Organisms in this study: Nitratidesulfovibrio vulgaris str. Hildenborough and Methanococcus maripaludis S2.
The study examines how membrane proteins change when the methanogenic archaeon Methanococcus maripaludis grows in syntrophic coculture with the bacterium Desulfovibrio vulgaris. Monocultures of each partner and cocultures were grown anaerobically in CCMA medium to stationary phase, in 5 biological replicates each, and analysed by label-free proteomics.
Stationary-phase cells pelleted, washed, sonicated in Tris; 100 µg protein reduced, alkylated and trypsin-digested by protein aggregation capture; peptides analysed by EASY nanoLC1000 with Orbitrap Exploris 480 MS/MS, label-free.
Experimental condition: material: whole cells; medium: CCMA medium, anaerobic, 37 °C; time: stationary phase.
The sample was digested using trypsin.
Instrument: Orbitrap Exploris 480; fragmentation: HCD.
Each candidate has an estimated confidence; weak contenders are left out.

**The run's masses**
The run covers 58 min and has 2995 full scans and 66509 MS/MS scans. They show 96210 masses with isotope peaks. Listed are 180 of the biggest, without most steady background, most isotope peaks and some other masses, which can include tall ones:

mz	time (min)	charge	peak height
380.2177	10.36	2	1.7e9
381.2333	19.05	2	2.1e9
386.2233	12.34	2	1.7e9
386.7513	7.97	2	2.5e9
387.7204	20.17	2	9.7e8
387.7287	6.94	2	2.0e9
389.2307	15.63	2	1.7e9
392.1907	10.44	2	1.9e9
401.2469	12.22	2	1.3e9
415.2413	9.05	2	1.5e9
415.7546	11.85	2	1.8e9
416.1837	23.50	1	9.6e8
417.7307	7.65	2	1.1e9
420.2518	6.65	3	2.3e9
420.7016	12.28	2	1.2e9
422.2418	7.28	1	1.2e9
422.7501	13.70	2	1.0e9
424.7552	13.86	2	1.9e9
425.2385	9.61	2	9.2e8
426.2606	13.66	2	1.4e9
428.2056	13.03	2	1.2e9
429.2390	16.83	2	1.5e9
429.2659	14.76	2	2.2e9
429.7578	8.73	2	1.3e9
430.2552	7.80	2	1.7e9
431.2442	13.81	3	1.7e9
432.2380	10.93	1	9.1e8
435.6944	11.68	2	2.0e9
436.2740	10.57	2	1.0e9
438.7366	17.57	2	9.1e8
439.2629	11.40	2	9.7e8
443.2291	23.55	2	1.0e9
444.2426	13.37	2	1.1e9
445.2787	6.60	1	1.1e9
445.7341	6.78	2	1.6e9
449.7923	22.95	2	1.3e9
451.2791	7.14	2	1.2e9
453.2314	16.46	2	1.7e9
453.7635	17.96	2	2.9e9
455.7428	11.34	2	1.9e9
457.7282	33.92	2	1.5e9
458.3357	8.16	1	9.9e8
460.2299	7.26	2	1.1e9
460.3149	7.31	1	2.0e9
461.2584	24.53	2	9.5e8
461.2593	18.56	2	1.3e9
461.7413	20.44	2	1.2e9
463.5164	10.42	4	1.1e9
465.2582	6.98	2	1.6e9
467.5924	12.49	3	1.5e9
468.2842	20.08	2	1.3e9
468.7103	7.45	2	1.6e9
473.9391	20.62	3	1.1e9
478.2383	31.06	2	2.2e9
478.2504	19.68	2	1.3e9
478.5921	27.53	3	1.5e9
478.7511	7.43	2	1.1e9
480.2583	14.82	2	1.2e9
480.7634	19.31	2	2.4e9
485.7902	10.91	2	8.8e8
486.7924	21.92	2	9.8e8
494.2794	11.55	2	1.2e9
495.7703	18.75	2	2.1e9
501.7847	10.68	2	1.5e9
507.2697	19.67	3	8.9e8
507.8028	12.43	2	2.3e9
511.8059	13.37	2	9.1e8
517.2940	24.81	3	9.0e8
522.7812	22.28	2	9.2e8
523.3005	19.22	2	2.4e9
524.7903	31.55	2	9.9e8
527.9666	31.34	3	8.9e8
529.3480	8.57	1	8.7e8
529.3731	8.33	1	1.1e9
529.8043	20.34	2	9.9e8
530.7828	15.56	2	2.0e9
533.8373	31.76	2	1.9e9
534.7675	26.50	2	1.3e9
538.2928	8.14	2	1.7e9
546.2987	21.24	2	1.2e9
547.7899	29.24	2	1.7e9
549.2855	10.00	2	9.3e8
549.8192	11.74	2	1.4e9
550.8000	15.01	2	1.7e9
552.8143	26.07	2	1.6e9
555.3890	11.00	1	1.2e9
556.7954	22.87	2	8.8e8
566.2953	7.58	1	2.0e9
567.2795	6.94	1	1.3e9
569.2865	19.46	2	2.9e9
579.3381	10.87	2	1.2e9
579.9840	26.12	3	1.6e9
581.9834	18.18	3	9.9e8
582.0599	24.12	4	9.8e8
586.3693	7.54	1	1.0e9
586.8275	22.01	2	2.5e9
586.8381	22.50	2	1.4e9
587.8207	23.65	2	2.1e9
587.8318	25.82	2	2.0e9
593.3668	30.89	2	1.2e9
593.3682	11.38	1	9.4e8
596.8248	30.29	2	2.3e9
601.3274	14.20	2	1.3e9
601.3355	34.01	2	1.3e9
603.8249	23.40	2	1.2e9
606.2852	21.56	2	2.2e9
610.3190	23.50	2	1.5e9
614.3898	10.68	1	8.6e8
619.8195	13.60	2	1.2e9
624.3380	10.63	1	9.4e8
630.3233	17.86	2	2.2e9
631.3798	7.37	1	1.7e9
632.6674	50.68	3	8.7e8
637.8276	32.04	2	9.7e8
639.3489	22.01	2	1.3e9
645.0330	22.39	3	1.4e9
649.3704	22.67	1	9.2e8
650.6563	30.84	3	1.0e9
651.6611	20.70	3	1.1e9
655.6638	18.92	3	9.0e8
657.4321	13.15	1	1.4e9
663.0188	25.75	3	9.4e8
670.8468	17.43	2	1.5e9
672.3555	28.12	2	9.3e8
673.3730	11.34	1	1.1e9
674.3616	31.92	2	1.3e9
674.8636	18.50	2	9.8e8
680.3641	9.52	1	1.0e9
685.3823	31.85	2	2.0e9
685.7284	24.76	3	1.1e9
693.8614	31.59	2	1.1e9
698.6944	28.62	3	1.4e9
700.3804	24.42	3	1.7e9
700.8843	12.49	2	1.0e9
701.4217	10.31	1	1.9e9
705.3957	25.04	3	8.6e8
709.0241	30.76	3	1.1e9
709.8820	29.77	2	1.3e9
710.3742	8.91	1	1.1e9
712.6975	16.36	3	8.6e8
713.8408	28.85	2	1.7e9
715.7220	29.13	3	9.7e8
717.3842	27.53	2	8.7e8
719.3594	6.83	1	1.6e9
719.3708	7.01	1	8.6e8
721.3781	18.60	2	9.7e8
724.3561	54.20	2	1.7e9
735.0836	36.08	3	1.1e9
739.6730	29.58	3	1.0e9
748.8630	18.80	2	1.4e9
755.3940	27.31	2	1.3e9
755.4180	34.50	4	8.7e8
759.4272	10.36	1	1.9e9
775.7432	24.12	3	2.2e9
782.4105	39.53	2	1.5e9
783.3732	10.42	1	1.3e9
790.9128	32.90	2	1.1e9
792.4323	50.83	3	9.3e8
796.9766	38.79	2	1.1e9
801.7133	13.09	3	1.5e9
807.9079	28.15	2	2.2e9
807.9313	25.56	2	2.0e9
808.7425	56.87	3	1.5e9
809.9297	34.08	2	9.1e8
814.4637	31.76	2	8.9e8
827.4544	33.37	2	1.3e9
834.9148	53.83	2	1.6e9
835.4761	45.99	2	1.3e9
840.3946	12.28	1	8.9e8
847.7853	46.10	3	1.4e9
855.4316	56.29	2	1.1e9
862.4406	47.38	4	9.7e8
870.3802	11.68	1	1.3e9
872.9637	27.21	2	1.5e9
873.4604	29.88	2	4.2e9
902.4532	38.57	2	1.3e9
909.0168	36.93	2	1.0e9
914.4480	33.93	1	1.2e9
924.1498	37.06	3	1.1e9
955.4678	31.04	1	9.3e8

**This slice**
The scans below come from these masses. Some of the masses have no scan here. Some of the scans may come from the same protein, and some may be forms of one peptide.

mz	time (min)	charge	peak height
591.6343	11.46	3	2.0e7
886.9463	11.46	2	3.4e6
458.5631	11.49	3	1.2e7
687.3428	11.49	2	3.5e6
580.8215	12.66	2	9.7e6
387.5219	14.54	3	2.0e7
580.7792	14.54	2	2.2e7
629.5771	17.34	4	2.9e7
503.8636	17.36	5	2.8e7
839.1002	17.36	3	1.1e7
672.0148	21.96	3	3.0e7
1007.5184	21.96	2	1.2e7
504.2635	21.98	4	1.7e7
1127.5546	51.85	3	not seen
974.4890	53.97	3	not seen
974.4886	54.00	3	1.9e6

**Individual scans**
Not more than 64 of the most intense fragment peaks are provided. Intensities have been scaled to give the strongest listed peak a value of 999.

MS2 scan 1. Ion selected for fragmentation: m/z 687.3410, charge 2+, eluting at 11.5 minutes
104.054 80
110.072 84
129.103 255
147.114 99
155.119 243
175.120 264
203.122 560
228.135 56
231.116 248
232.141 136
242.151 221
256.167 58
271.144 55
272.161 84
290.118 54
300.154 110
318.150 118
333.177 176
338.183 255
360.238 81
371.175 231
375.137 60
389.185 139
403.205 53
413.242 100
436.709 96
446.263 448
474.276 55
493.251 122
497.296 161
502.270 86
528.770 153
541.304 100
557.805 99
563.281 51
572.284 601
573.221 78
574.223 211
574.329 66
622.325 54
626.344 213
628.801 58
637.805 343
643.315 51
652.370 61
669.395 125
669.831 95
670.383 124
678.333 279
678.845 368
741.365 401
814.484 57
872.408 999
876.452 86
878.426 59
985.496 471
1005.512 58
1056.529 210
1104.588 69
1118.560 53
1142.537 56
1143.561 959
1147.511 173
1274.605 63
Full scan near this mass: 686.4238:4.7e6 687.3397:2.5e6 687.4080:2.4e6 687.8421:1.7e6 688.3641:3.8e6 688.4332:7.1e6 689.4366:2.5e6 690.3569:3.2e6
Fragment ions:
imm(M): 104.054
imm(H): 110.072
y1: 175.120
a2: 203.122
b2: 231.116
y2: 232.141
internal SAI: 272.161
internal MSA: 290.118
b3: 318.150
y3: 360.238
b4-H2O: 371.175
b4: 389.185
internal MSAI: 403.205
y7++: 436.709
a5: 474.276
y8++: 493.251
y4: 497.296
b5: 502.270
y9++: 528.770
y10-H2O++: 563.281
y10++: 572.284
y5: 626.344
y11-H2O++: 628.801
y11++: 637.805
prec-H2O++: 678.333
y6: 741.365
y7: 872.408
y8: 985.496
y9: 1056.529
b10: 1142.537
y10: 1143.561
y11: 1274.605
Putative peptide: VMSAIMDEHKGR
Estimated confidence: 0.99

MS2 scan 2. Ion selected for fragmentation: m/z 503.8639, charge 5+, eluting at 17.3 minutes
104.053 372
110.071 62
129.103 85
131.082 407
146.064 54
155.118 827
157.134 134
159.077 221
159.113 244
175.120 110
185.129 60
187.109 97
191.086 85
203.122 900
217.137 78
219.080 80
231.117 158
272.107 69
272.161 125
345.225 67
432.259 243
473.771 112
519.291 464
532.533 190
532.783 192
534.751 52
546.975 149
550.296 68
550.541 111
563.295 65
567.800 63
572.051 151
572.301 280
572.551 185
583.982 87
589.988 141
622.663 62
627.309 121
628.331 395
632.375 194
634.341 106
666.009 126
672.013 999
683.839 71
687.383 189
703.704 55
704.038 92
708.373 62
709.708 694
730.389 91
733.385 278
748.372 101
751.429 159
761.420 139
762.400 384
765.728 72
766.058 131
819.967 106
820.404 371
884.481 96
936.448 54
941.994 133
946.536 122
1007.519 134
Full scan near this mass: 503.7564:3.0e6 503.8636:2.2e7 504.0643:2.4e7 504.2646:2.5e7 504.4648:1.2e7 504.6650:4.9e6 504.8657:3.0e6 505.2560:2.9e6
Relative to scan 1, this peptide measures about 1141.62 Da heavier. The peaks in common include that scan's b2 and y1. Moved by the same mass, divided by the ion's charge: that scan's y7++ to 1007.519 (y18++ here).
Fragment ions:
imm(M): 104.053
imm(H): 110.071
internal SA-CO: 131.082
internal AI-CO: 157.134
internal SA: 159.077
y1: 175.120
internal AI: 185.129
internal MS-CO: 191.086
a2: 203.122
internal MS: 219.080
b2: 231.117
internal SAI: 272.161
y3: 345.225
y4: 432.259
y9++: 473.771
y5: 519.291
y15+++: 546.975
y11-NH3++: 572.301
y16+++: 589.988
y17+++: 628.331
y6: 632.375
y18+++: 672.013
y13++: 687.383
y19+++: 709.708
y20+++: 733.385
y14++: 751.429
y7: 761.420
y21+++: 762.400
y15++: 819.967
y16++: 884.481
y17++: 941.994
y9: 946.536
y18++: 1007.519
Putative peptide: VMSAIMDEHKGRVDGKELSSAVR
Estimated confidence: 0.99

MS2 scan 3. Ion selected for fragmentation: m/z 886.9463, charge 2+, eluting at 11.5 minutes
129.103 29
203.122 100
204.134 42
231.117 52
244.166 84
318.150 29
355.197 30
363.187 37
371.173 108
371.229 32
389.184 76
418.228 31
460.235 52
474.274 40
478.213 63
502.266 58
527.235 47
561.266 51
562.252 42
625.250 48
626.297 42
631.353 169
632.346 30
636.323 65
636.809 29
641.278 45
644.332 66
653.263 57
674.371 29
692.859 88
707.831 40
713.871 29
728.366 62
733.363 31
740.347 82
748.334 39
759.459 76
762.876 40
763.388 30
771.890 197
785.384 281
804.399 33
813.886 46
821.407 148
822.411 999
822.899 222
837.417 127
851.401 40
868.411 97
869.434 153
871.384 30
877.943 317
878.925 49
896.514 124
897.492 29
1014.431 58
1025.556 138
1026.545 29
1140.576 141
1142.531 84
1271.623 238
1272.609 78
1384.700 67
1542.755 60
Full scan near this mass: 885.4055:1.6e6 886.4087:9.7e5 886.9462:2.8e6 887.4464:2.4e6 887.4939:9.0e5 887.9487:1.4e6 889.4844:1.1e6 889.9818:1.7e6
Against scan 1, this peptide measures about 399.21 Da heavier. Recurring here: scan 1's b2, b3, b4, b5 and b10. Moved by the same mass: that scan's y2 to 631.353 (y6 here), y3 to 759.459 (y7 here), y4 to 896.514 (y8 here), y5 to 1025.556 (y9 here), y6 to 1140.576 (y10 here).
Fragment ions:
y1-H2O: 129.103
a2: 203.122
y2: 204.134
b2: 231.117
b3: 318.150
b4-H2O: 371.173
b4: 389.184
y4: 418.228
a5: 474.274
b5: 502.266
y6: 631.353
y11++: 636.323
y12++: 692.859
y13++: 728.366
b7: 748.334
y7: 759.459
y14-H2O++: 762.876
y14-NH3++: 763.388
y14++: 771.890
b14++: 785.384
b15++: 813.886
y15++: 837.417
prec-H2O++: 877.943
y8: 896.514
b9: 1014.431
y9: 1025.556
y10: 1140.576
b10: 1142.531
y11: 1271.623
y12: 1384.700
y14: 1542.755
Putative peptide: VMSAIMDEHKGRVDGK
Estimated confidence: 0.99

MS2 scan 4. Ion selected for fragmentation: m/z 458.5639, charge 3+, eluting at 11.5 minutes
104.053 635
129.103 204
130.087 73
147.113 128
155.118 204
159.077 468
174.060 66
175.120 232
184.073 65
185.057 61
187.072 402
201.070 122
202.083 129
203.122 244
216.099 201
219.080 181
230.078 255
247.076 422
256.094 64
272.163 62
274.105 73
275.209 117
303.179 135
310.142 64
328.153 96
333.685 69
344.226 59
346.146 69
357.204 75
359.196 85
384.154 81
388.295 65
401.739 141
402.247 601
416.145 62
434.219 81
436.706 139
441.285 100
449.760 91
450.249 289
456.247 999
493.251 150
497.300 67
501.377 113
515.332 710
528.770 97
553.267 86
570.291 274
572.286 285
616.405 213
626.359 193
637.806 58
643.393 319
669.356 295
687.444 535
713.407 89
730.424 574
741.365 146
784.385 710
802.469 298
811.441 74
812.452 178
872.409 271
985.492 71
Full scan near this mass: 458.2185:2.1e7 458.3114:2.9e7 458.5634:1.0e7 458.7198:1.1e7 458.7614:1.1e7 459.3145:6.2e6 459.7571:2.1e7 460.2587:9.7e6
Same neutral mass as scan 1, in a different charge state and at about the same time. Shared peaks include scan 1's y6, y7, y7++, y8, y8++, y9++, y10++ and y11++.
Fragment ions:
imm(M): 104.053
y1: 175.120
a2: 203.122
y7++: 436.706
y8++: 493.251
y4: 497.300
y9++: 528.770
y10++: 572.286
y11++: 637.806
y6: 741.365
y7: 872.409
y8: 985.492
Putative peptide: VMSAIMDEHKGR
Estimated confidence: 0.99
Probable co-eluting peptide: MDVNPPDK [z=2] - y1 147.113, b2 247.076, b3 346.146, y3 359.196, y4 456.247, y5 570.291, y6 669.356, y7 784.385

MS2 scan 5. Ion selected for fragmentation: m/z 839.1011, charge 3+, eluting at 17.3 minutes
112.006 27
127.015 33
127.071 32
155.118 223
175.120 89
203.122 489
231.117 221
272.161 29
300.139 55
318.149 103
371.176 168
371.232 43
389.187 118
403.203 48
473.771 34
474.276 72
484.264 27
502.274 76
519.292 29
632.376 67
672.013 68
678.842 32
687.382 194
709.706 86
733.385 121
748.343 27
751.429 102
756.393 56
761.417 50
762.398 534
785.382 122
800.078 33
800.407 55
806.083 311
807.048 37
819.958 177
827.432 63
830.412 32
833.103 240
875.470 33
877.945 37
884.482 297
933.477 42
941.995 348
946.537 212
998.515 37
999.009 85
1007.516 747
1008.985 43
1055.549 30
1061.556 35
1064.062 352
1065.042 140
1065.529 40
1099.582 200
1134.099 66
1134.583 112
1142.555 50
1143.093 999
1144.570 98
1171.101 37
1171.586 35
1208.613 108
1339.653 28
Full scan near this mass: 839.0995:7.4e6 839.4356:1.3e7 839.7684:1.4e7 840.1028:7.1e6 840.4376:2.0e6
Same neutral mass as scan 2, in a different charge state and at about the same time. The peaks in common include that scan's y13++, y14++, y15++, y16++, y17++, y18++, y20+++ and y21+++.
Fragment ions:
y1: 175.120
a2: 203.122
b2: 231.117
internal SAI: 272.161
b3-H2O: 300.139
b3: 318.149
b4-H2O: 371.176
internal KEL: 371.232
b4: 389.187
internal MSAI: 403.203
y9++: 473.771
a5: 474.276
b5-H2O: 484.264
b5: 502.274
y5: 519.292
y6: 632.376
y13++: 687.382
y20+++: 733.385
b7: 748.343
y14++: 751.429
y7: 761.417
y21+++: 762.398
b14++: 785.382
y22+++: 806.083
y15++: 819.958
prec-H2O+++: 833.103
y16-H2O++: 875.470
b16++: 877.945
y16++: 884.482
y17-NH3++: 933.477
y17++: 941.995
y9: 946.537
y18-H2O++: 998.515
b18++: 999.009
y18++: 1007.516
y19-NH3++: 1055.549
y10: 1061.556
y19++: 1064.062
y20++: 1099.582
y21-H2O++: 1134.099
y21-NH3++: 1134.583
y21++: 1143.093
b22++: 1171.101
y22++: 1208.613
Putative peptide: VMSAIMDEHKGRVDGKELSSAVR
Estimated confidence: 0.99

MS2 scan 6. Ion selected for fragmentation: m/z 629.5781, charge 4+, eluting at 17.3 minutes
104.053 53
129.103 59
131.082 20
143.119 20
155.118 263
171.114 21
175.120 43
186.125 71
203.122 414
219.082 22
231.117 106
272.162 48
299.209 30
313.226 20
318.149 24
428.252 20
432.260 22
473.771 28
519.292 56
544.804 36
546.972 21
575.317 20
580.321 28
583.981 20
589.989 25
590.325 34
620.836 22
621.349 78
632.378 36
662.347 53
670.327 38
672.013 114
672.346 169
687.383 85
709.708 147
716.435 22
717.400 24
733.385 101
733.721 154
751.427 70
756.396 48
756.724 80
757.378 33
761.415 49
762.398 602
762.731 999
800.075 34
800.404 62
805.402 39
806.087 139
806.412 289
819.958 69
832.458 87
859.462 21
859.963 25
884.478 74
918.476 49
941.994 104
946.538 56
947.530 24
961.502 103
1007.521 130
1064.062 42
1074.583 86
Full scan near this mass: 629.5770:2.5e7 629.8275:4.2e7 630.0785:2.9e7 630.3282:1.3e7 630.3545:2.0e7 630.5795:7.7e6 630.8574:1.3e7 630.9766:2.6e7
Same neutral mass as scan 2, at another charge and at about the same time. Shared peaks include scan 2's y16++, y16+++, y17++, y18++, y18+++, y19+++, y20+++ and y21+++.
Fragment ions:
imm(M): 104.053
internal AV-CO: 143.119
internal AV: 171.114
y1: 175.120
internal KG: 186.125
a2: 203.122
internal MS: 219.082
b2: 231.117
internal SAI: 272.162
b3: 318.149
internal GKEL: 428.252
y4: 432.260
y9++: 473.771
y5: 519.292
y15+++: 546.972
y16+++: 589.989
y16+++ M+1: 590.325
y6: 632.378
y18+++: 672.013
y18+++ M+1: 672.346
y13++: 687.383
y19+++: 709.708
y20+++: 733.385
y20+++ M+1: 733.721
y14++: 751.427
y7: 761.415
y21+++: 762.398
y21+++ M+1: 762.731
y22+++: 806.087
y15++: 819.958
y16++: 884.478
y17++: 941.994
y9: 946.538
y18++: 1007.521
y19++: 1064.062
Putative peptide: VMSAIMDEHKGRVDGKELSSAVR
Estimated confidence: 0.99

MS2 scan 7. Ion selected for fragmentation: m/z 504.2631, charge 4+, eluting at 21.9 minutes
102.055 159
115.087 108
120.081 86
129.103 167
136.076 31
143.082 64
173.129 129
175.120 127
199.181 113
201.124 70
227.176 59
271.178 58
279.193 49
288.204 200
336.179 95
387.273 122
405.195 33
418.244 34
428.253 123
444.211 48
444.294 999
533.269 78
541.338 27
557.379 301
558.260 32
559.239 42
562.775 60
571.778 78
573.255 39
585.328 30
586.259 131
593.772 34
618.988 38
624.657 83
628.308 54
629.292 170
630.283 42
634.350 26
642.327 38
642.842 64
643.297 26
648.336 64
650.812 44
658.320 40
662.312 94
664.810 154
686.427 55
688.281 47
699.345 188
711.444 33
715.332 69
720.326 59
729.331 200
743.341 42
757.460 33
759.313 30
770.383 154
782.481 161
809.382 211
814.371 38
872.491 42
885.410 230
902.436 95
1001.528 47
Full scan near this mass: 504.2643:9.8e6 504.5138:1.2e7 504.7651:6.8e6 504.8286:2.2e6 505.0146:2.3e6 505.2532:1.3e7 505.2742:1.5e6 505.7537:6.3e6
Fragment ions:
imm(E): 102.055
a2: 115.087
b2: 143.082
y1: 175.120
y2-NH3: 271.178
y5++: 279.193
y2: 288.204
y3: 387.273
internal ADKE: 444.211
y4: 444.294
y5: 557.379
b11-H2O++: 562.775
b11++: 571.778
b6: 586.259
y17+++: 624.657
b12++: 629.292
y18+++: 648.336
b13++: 664.810
y6: 686.427
b7: 699.345
b14-H2O++: 720.326
b14++: 729.331
y7: 757.460
b8: 770.383
y8: 872.491
b9: 885.410
y9: 1001.528
Putative peptide: AAGRDDLADKEDAELGVIR
Estimated confidence: 0.99
Probable co-eluting peptide: IIAAVIPPSK [z=2] - b2 227.176, y4 428.253, y5 541.338, y7 711.444, y8 782.481

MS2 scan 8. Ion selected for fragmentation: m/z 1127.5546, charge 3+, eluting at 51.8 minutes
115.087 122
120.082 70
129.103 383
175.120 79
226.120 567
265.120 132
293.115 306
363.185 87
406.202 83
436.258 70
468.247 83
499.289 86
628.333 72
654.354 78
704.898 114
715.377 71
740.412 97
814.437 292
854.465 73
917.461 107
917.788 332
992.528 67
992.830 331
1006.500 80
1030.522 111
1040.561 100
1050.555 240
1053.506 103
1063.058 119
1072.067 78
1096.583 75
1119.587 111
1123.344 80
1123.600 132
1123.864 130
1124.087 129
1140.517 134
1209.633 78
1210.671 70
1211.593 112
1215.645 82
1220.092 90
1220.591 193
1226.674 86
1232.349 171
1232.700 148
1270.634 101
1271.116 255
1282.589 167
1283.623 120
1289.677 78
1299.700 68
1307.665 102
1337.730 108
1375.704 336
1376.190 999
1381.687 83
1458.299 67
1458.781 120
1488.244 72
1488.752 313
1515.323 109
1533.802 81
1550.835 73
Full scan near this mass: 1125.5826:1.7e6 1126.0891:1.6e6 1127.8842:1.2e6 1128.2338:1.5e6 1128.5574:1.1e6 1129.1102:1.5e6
Fragment ions:
y1: 175.120
a2: 265.120
b2: 293.115
y3: 363.185
b3: 406.202
y22-H2O++: 1053.506
y11: 1140.517
y25-NH3++: 1211.593
y25++: 1220.092
y25++ M+1: 1220.591
y26++: 1270.634
y13: 1282.589
y28++: 1375.704
y14: 1381.687
y30++: 1488.244
Putative peptide: EYLPQPLTGEELSAAIESAVAASGATSMKDMGR
Estimated confidence: 0.60

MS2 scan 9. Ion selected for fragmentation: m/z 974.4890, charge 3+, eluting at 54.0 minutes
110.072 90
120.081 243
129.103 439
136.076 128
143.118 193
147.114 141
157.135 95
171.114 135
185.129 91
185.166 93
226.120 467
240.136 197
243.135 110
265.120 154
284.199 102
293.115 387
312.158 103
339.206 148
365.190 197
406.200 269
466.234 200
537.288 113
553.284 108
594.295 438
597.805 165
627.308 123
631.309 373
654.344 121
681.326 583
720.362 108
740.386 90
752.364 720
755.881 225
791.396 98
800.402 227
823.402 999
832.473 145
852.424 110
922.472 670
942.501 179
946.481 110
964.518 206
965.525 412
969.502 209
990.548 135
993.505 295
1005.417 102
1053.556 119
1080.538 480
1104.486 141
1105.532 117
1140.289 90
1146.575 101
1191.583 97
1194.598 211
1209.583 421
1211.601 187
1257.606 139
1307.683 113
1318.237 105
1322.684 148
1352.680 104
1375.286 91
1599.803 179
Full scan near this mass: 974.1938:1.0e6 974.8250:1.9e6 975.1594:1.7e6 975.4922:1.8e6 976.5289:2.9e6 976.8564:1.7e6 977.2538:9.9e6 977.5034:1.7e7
Fragment ions:
y1-H2O: 129.103
imm(Y): 136.076
internal AV-CO: 143.118
y1: 147.114
internal AI-CO: 157.135
internal AV: 171.114
internal AI: 185.129
internal PQ: 226.120
internal EL: 243.135
a2: 265.120
b2: 293.115
internal LPQ: 339.206
y3: 365.190
b3: 406.200
y4: 466.234
y6: 594.295
b5: 631.309
y7: 681.326
y8: 752.364
y9: 823.402
y10: 922.472
b8: 942.501
y11: 993.505
y12: 1080.538
y13-H2O: 1191.583
y13: 1209.583
b11: 1257.606
b12-H2O: 1352.680
b15: 1599.803
Putative peptide: EYLPQPLTGEELSAAIESAVAASGATSMK
Estimated confidence: 0.99

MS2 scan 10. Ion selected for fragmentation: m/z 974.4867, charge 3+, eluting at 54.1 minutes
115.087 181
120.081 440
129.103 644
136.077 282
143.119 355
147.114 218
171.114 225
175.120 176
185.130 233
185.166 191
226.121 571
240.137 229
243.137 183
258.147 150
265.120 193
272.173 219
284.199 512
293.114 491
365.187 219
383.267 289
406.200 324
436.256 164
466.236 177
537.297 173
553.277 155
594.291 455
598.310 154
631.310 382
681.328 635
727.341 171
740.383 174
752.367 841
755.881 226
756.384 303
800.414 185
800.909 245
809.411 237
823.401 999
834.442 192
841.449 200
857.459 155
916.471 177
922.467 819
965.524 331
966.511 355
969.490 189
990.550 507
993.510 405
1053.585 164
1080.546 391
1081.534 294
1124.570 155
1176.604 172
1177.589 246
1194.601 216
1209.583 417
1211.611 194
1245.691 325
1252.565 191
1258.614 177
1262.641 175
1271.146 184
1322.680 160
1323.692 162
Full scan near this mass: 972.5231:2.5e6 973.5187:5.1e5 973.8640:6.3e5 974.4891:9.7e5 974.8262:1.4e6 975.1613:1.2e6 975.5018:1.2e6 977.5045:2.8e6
The same precursor as scan 9 and at about the same time. The peaks in common include scan 9's y6, y7, y8, y9, y10, y11, y12 and y13.
Fragment ions:
y1-H2O: 129.103
imm(Y): 136.077
internal AV-CO: 143.119
y1: 147.114
internal AV: 171.114
internal AI: 185.130
internal PQ: 226.121
internal SAV-H2O: 240.137
internal EL: 243.137
internal SAV: 258.147
a2: 265.120
b2: 293.114
y3: 365.187
b3: 406.200
internal LPQP: 436.256
y4: 466.236
y6: 594.291
b5: 631.310
y7: 681.328
y8: 752.367
y9: 823.401
b7: 841.449
y10: 922.467
y11: 993.510
y12: 1080.546
y13: 1209.583
y14: 1322.680
y14 M+1: 1323.692
Putative peptide: EYLPQPLTGEELSAAIESAVAASGATSMK
Estimated confidence: 0.90

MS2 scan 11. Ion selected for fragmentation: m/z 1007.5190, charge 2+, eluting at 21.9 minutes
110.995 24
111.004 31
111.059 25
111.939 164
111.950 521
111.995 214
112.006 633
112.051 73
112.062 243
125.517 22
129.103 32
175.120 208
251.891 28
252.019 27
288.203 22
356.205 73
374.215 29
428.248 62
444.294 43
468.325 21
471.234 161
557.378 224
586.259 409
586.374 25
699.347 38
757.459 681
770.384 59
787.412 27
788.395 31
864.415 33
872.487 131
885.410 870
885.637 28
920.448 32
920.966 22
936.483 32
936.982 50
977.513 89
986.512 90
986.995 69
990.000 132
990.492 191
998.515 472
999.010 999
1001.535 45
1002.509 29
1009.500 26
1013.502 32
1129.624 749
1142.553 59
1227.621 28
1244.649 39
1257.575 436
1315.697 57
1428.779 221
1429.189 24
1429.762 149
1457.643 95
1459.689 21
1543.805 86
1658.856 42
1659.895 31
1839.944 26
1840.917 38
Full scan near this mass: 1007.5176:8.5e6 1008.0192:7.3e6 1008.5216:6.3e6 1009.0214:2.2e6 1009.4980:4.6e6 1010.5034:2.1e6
The same neutral mass as scan 7, at another charge and at about the same time. Shared peaks include scan 7's b9, y1, y2, y4, y5, y7, y8 and y9.
Fragment ions:
y1: 175.120
y2: 288.203
b4: 356.205
y4: 444.294
b5: 471.234
y5: 557.378
b6: 586.259
b7: 699.347
y7: 757.459
b8: 770.384
y8: 872.487
b9: 885.410
b18++: 920.448
y17++: 936.483
y17++ M+1: 936.982
prec-H2O++: 998.515
prec-NH3++: 999.010
y9: 1001.535
b10: 1013.502
y10: 1129.624
b11: 1142.553
y11-NH3: 1227.621
y11: 1244.649
b12: 1257.575
y12: 1315.697
y13: 1428.779
b14: 1457.643
y14: 1543.805
Putative peptide: AAGRDDLADKEDAELGVIR
Estimated confidence: 0.99

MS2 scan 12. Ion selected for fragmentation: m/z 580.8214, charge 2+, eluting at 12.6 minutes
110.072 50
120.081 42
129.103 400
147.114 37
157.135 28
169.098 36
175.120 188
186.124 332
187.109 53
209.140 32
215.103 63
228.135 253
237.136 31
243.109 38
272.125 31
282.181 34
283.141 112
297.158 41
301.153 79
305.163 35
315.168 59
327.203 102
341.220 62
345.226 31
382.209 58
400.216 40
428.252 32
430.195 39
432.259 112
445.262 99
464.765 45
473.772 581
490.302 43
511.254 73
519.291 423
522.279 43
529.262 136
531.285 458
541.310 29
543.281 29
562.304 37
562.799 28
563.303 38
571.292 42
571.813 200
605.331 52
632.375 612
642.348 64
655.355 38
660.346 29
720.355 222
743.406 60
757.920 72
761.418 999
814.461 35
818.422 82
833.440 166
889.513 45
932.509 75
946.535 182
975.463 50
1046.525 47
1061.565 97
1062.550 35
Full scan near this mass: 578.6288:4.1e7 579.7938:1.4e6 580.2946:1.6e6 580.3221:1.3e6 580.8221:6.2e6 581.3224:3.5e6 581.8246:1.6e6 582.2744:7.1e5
Relative to scan 5, the neutral mass is about 1354.65 Da lighter. The peaks in common include scan 5's y1, y5, y6, y7, y9, y9++ and y10. Moved by the same mass, divided by the ion's charge: that scan's y22++ to 531.285 (y10++ here).
Fragment ions:
y1: 175.120
internal GK: 186.124
a2: 187.109
b2: 215.103
b3: 272.125
internal GKE-H2O: 297.158
internal DGK: 301.153
internal GKE: 315.168
y3: 345.226
b4-H2O: 382.209
b4: 400.216
internal GKEL: 428.252
internal DGKE: 430.195
y4: 432.259
y8++: 445.262
y9-H2O++: 464.765
y9++: 473.772
b5-H2O: 511.254
y5: 519.291
y10-H2O++: 522.279
b5: 529.262
y10++: 531.285
prec-H2O++: 571.813
y6: 632.375
b6: 642.348
y7-H2O: 743.406
y7: 761.418
y8: 889.513
y9: 946.535
y10: 1061.565
Putative peptide: VDGKELSSAVR
Estimated confidence: 0.99

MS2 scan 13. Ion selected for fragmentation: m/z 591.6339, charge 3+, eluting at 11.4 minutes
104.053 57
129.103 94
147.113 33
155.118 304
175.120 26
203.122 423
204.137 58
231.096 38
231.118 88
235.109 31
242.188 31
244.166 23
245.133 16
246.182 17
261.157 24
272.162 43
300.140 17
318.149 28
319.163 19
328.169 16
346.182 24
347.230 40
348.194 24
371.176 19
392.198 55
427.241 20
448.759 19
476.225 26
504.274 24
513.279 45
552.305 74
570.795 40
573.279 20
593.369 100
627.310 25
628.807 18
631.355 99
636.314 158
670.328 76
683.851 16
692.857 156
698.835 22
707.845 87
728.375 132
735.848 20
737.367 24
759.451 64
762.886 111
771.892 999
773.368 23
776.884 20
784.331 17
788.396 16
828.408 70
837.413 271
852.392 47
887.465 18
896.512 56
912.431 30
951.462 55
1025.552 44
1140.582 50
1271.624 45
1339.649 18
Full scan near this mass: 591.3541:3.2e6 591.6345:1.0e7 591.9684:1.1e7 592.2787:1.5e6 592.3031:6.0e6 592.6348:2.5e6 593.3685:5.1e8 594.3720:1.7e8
The same neutral mass as scan 3, in a different charge state and at about the same time. The peaks in common include that scan's y9, y10, y11, y11++, y12++, y13++, y14++ and y15++.
Fragment ions:
imm(M): 104.053
y1-H2O: 129.103
y1: 147.113
a2: 203.122
y2: 204.137
b2: 231.118
internal IM: 245.133
internal SAI: 272.162
b3-H2O: 300.140
b3: 318.149
y3: 319.163
b4-H2O: 371.176
y8++: 448.759
y9-H2O++: 504.274
y9++: 513.279
y10++: 570.795
y11-H2O++: 627.310
y6: 631.355
y11++: 636.314
y12-H2O++: 683.851
y12++: 692.857
y13++: 728.375
y7: 759.451
y14-H2O++: 762.886
y14++: 771.892
y15-H2O++: 828.408
y15++: 837.413
y8: 896.512
y9: 1025.552
y10: 1140.582
y11: 1271.624
Putative peptide: VMSAIMDEHKGRVDGK
Estimated confidence: 0.99

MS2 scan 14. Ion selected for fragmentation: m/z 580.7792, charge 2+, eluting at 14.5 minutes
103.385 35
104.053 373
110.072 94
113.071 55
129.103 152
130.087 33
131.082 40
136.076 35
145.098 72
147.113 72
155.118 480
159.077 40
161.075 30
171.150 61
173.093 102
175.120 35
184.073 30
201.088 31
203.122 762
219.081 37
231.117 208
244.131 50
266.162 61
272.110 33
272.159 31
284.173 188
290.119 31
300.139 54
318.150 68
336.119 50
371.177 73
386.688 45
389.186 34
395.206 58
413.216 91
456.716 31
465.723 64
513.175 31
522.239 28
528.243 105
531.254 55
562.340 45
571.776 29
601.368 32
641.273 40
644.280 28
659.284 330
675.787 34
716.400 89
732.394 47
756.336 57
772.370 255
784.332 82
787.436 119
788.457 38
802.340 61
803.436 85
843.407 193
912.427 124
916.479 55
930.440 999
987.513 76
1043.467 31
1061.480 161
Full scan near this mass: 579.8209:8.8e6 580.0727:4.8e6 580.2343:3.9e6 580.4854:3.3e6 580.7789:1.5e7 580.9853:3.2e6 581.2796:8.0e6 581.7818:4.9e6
Compared with scan 1, the neutral mass is about 213.12 Da lighter. Recurring here: scan 1's b2, b3 and b4. Shifted by that mass: scan 1's y3 to 147.113 (y1 here), y4 to 284.173 (y2 here), y5 to 413.216 (y3 here), y6 to 528.243 (y4 here), y7 to 659.284 (y5 here).
Fragment ions:
imm(M): 104.053
imm(H): 110.072
y1-H2O: 129.103
y1-NH3: 130.087
internal SA-CO: 131.082
y1: 147.113
internal SA: 159.077
a2: 203.122
internal MS: 219.081
b2: 231.117
y2-H2O: 266.162
y2: 284.173
internal MSA: 290.119
b3-H2O: 300.139
b3: 318.150
b4-H2O: 371.177
y6++: 386.688
b4: 389.186
y3-H2O: 395.206
y3: 413.216
y8-H2O++: 456.716
y8++: 465.723
internal MDEH: 513.175
y9-H2O++: 522.239
y4: 528.243
prec-H2O++: 571.776
y5-H2O: 641.273
y5: 659.284
y6: 772.370
y7: 843.407
y8-H2O: 912.427
y8: 930.440
y9-H2O: 1043.467
y9: 1061.480
Putative peptide: VMSAIMDEHK
Estimated confidence: 0.99

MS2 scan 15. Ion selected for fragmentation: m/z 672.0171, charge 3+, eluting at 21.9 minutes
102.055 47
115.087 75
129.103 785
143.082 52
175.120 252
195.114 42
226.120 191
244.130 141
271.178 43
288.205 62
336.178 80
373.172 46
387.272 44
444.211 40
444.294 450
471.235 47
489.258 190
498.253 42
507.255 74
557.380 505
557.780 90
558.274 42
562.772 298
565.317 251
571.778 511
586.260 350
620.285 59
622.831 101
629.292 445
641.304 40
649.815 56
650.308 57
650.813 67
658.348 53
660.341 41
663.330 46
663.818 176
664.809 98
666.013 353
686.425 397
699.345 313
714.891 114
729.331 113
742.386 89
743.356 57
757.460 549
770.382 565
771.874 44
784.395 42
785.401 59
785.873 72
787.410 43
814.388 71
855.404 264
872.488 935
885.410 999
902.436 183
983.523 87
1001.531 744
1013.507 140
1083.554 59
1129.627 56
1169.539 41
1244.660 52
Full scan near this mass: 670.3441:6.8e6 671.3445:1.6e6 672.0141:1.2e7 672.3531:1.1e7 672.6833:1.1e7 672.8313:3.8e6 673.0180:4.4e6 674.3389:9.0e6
Same neutral mass as scan 11, in a different charge state and at about the same time. Shared peaks include that scan's y2, y4, y5, y7, y8, y9, y10 and y11.
Fragment ions:
imm(E): 102.055
a2: 115.087
b2: 143.082
y1: 175.120
internal DK: 244.130
y2-NH3: 271.178
y2: 288.205
internal DKE: 373.172
y3: 387.272
internal ADKE: 444.211
y4: 444.294
b5: 471.235
b10-H2O++: 498.253
b10++: 507.255
y5: 557.380
b11-H2O++: 562.772
y10++: 565.317
b11++: 571.778
b6: 586.260
b12-H2O++: 620.285
y11++: 622.831
b12++: 629.292
y12++: 658.348
b13++: 664.809
prec-H2O+++: 666.013
y6: 686.425
b7: 699.345
y13++: 714.891
b14++: 729.331
a8: 742.386
y7: 757.460
b8: 770.382
b15++: 785.873
b16++: 814.388
b17-NH3++: 855.404
y8: 872.488
b9: 885.410
y9-H2O: 983.523
y9: 1001.531
b10: 1013.507
y10: 1129.627
y11: 1244.660
Putative peptide: AAGRDDLADKEDAELGVIR
Estimated confidence: 0.99

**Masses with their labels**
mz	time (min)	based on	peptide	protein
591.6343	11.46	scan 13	VMSAIMDEHKGRVDGK	GatB/Yqey family protein (Q72B47)
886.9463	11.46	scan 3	VMSAIMDEHKGRVDGK	GatB/Yqey family protein (Q72B47)
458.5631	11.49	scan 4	VMSAIMDEHKGR	GatB/Yqey family protein (Q72B47)
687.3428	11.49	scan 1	VMSAIMDEHKGR	GatB/Yqey family protein (Q72B47)
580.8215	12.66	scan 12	VDGKELSSAVR	GatB/Yqey family protein (Q72B47)
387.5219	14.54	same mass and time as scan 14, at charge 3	VMSAIMDEHK	GatB/Yqey family protein (Q72B47)
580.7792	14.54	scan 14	VMSAIMDEHK	GatB/Yqey family protein (Q72B47)
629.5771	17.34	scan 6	VMSAIMDEHKGRVDGKELSSAVR	GatB/Yqey family protein (Q72B47)
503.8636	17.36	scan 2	VMSAIMDEHKGRVDGKELSSAVR	GatB/Yqey family protein (Q72B47)
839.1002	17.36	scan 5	VMSAIMDEHKGRVDGKELSSAVR	GatB/Yqey family protein (Q72B47)
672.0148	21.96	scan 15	AAGRDDLADKEDAELGVIR	GatB/Yqey family protein (Q72B47)
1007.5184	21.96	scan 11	AAGRDDLADKEDAELGVIR	GatB/Yqey family protein (Q72B47)
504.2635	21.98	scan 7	AAGRDDLADKEDAELGVIR	GatB/Yqey family protein (Q72B47)
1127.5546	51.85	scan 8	EYLPQPLTGEELSAAIESAVAASGATSMKDMGR (uncertain)	GatB/Yqey family protein (Q72B47), if the peptide is right
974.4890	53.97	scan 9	EYLPQPLTGEELSAAIESAVAASGATSMK	GatB/Yqey family protein (Q72B47)
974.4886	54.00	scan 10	EYLPQPLTGEELSAAIESAVAASGATSMK	GatB/Yqey family protein (Q72B47)

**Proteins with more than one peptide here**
- Scans 1, 2, 3, 4, 5, 6, 7, 9, 10, 11, 12, 13, 14 and 15: 7 peptides of GatB/Yqey family protein (DVU_1791, Q72B47, Nitratidesulfovibrio vulgaris). These scans cover residues 69-116 and 121-143 of its 149 residues. Scan 8 may belong here too.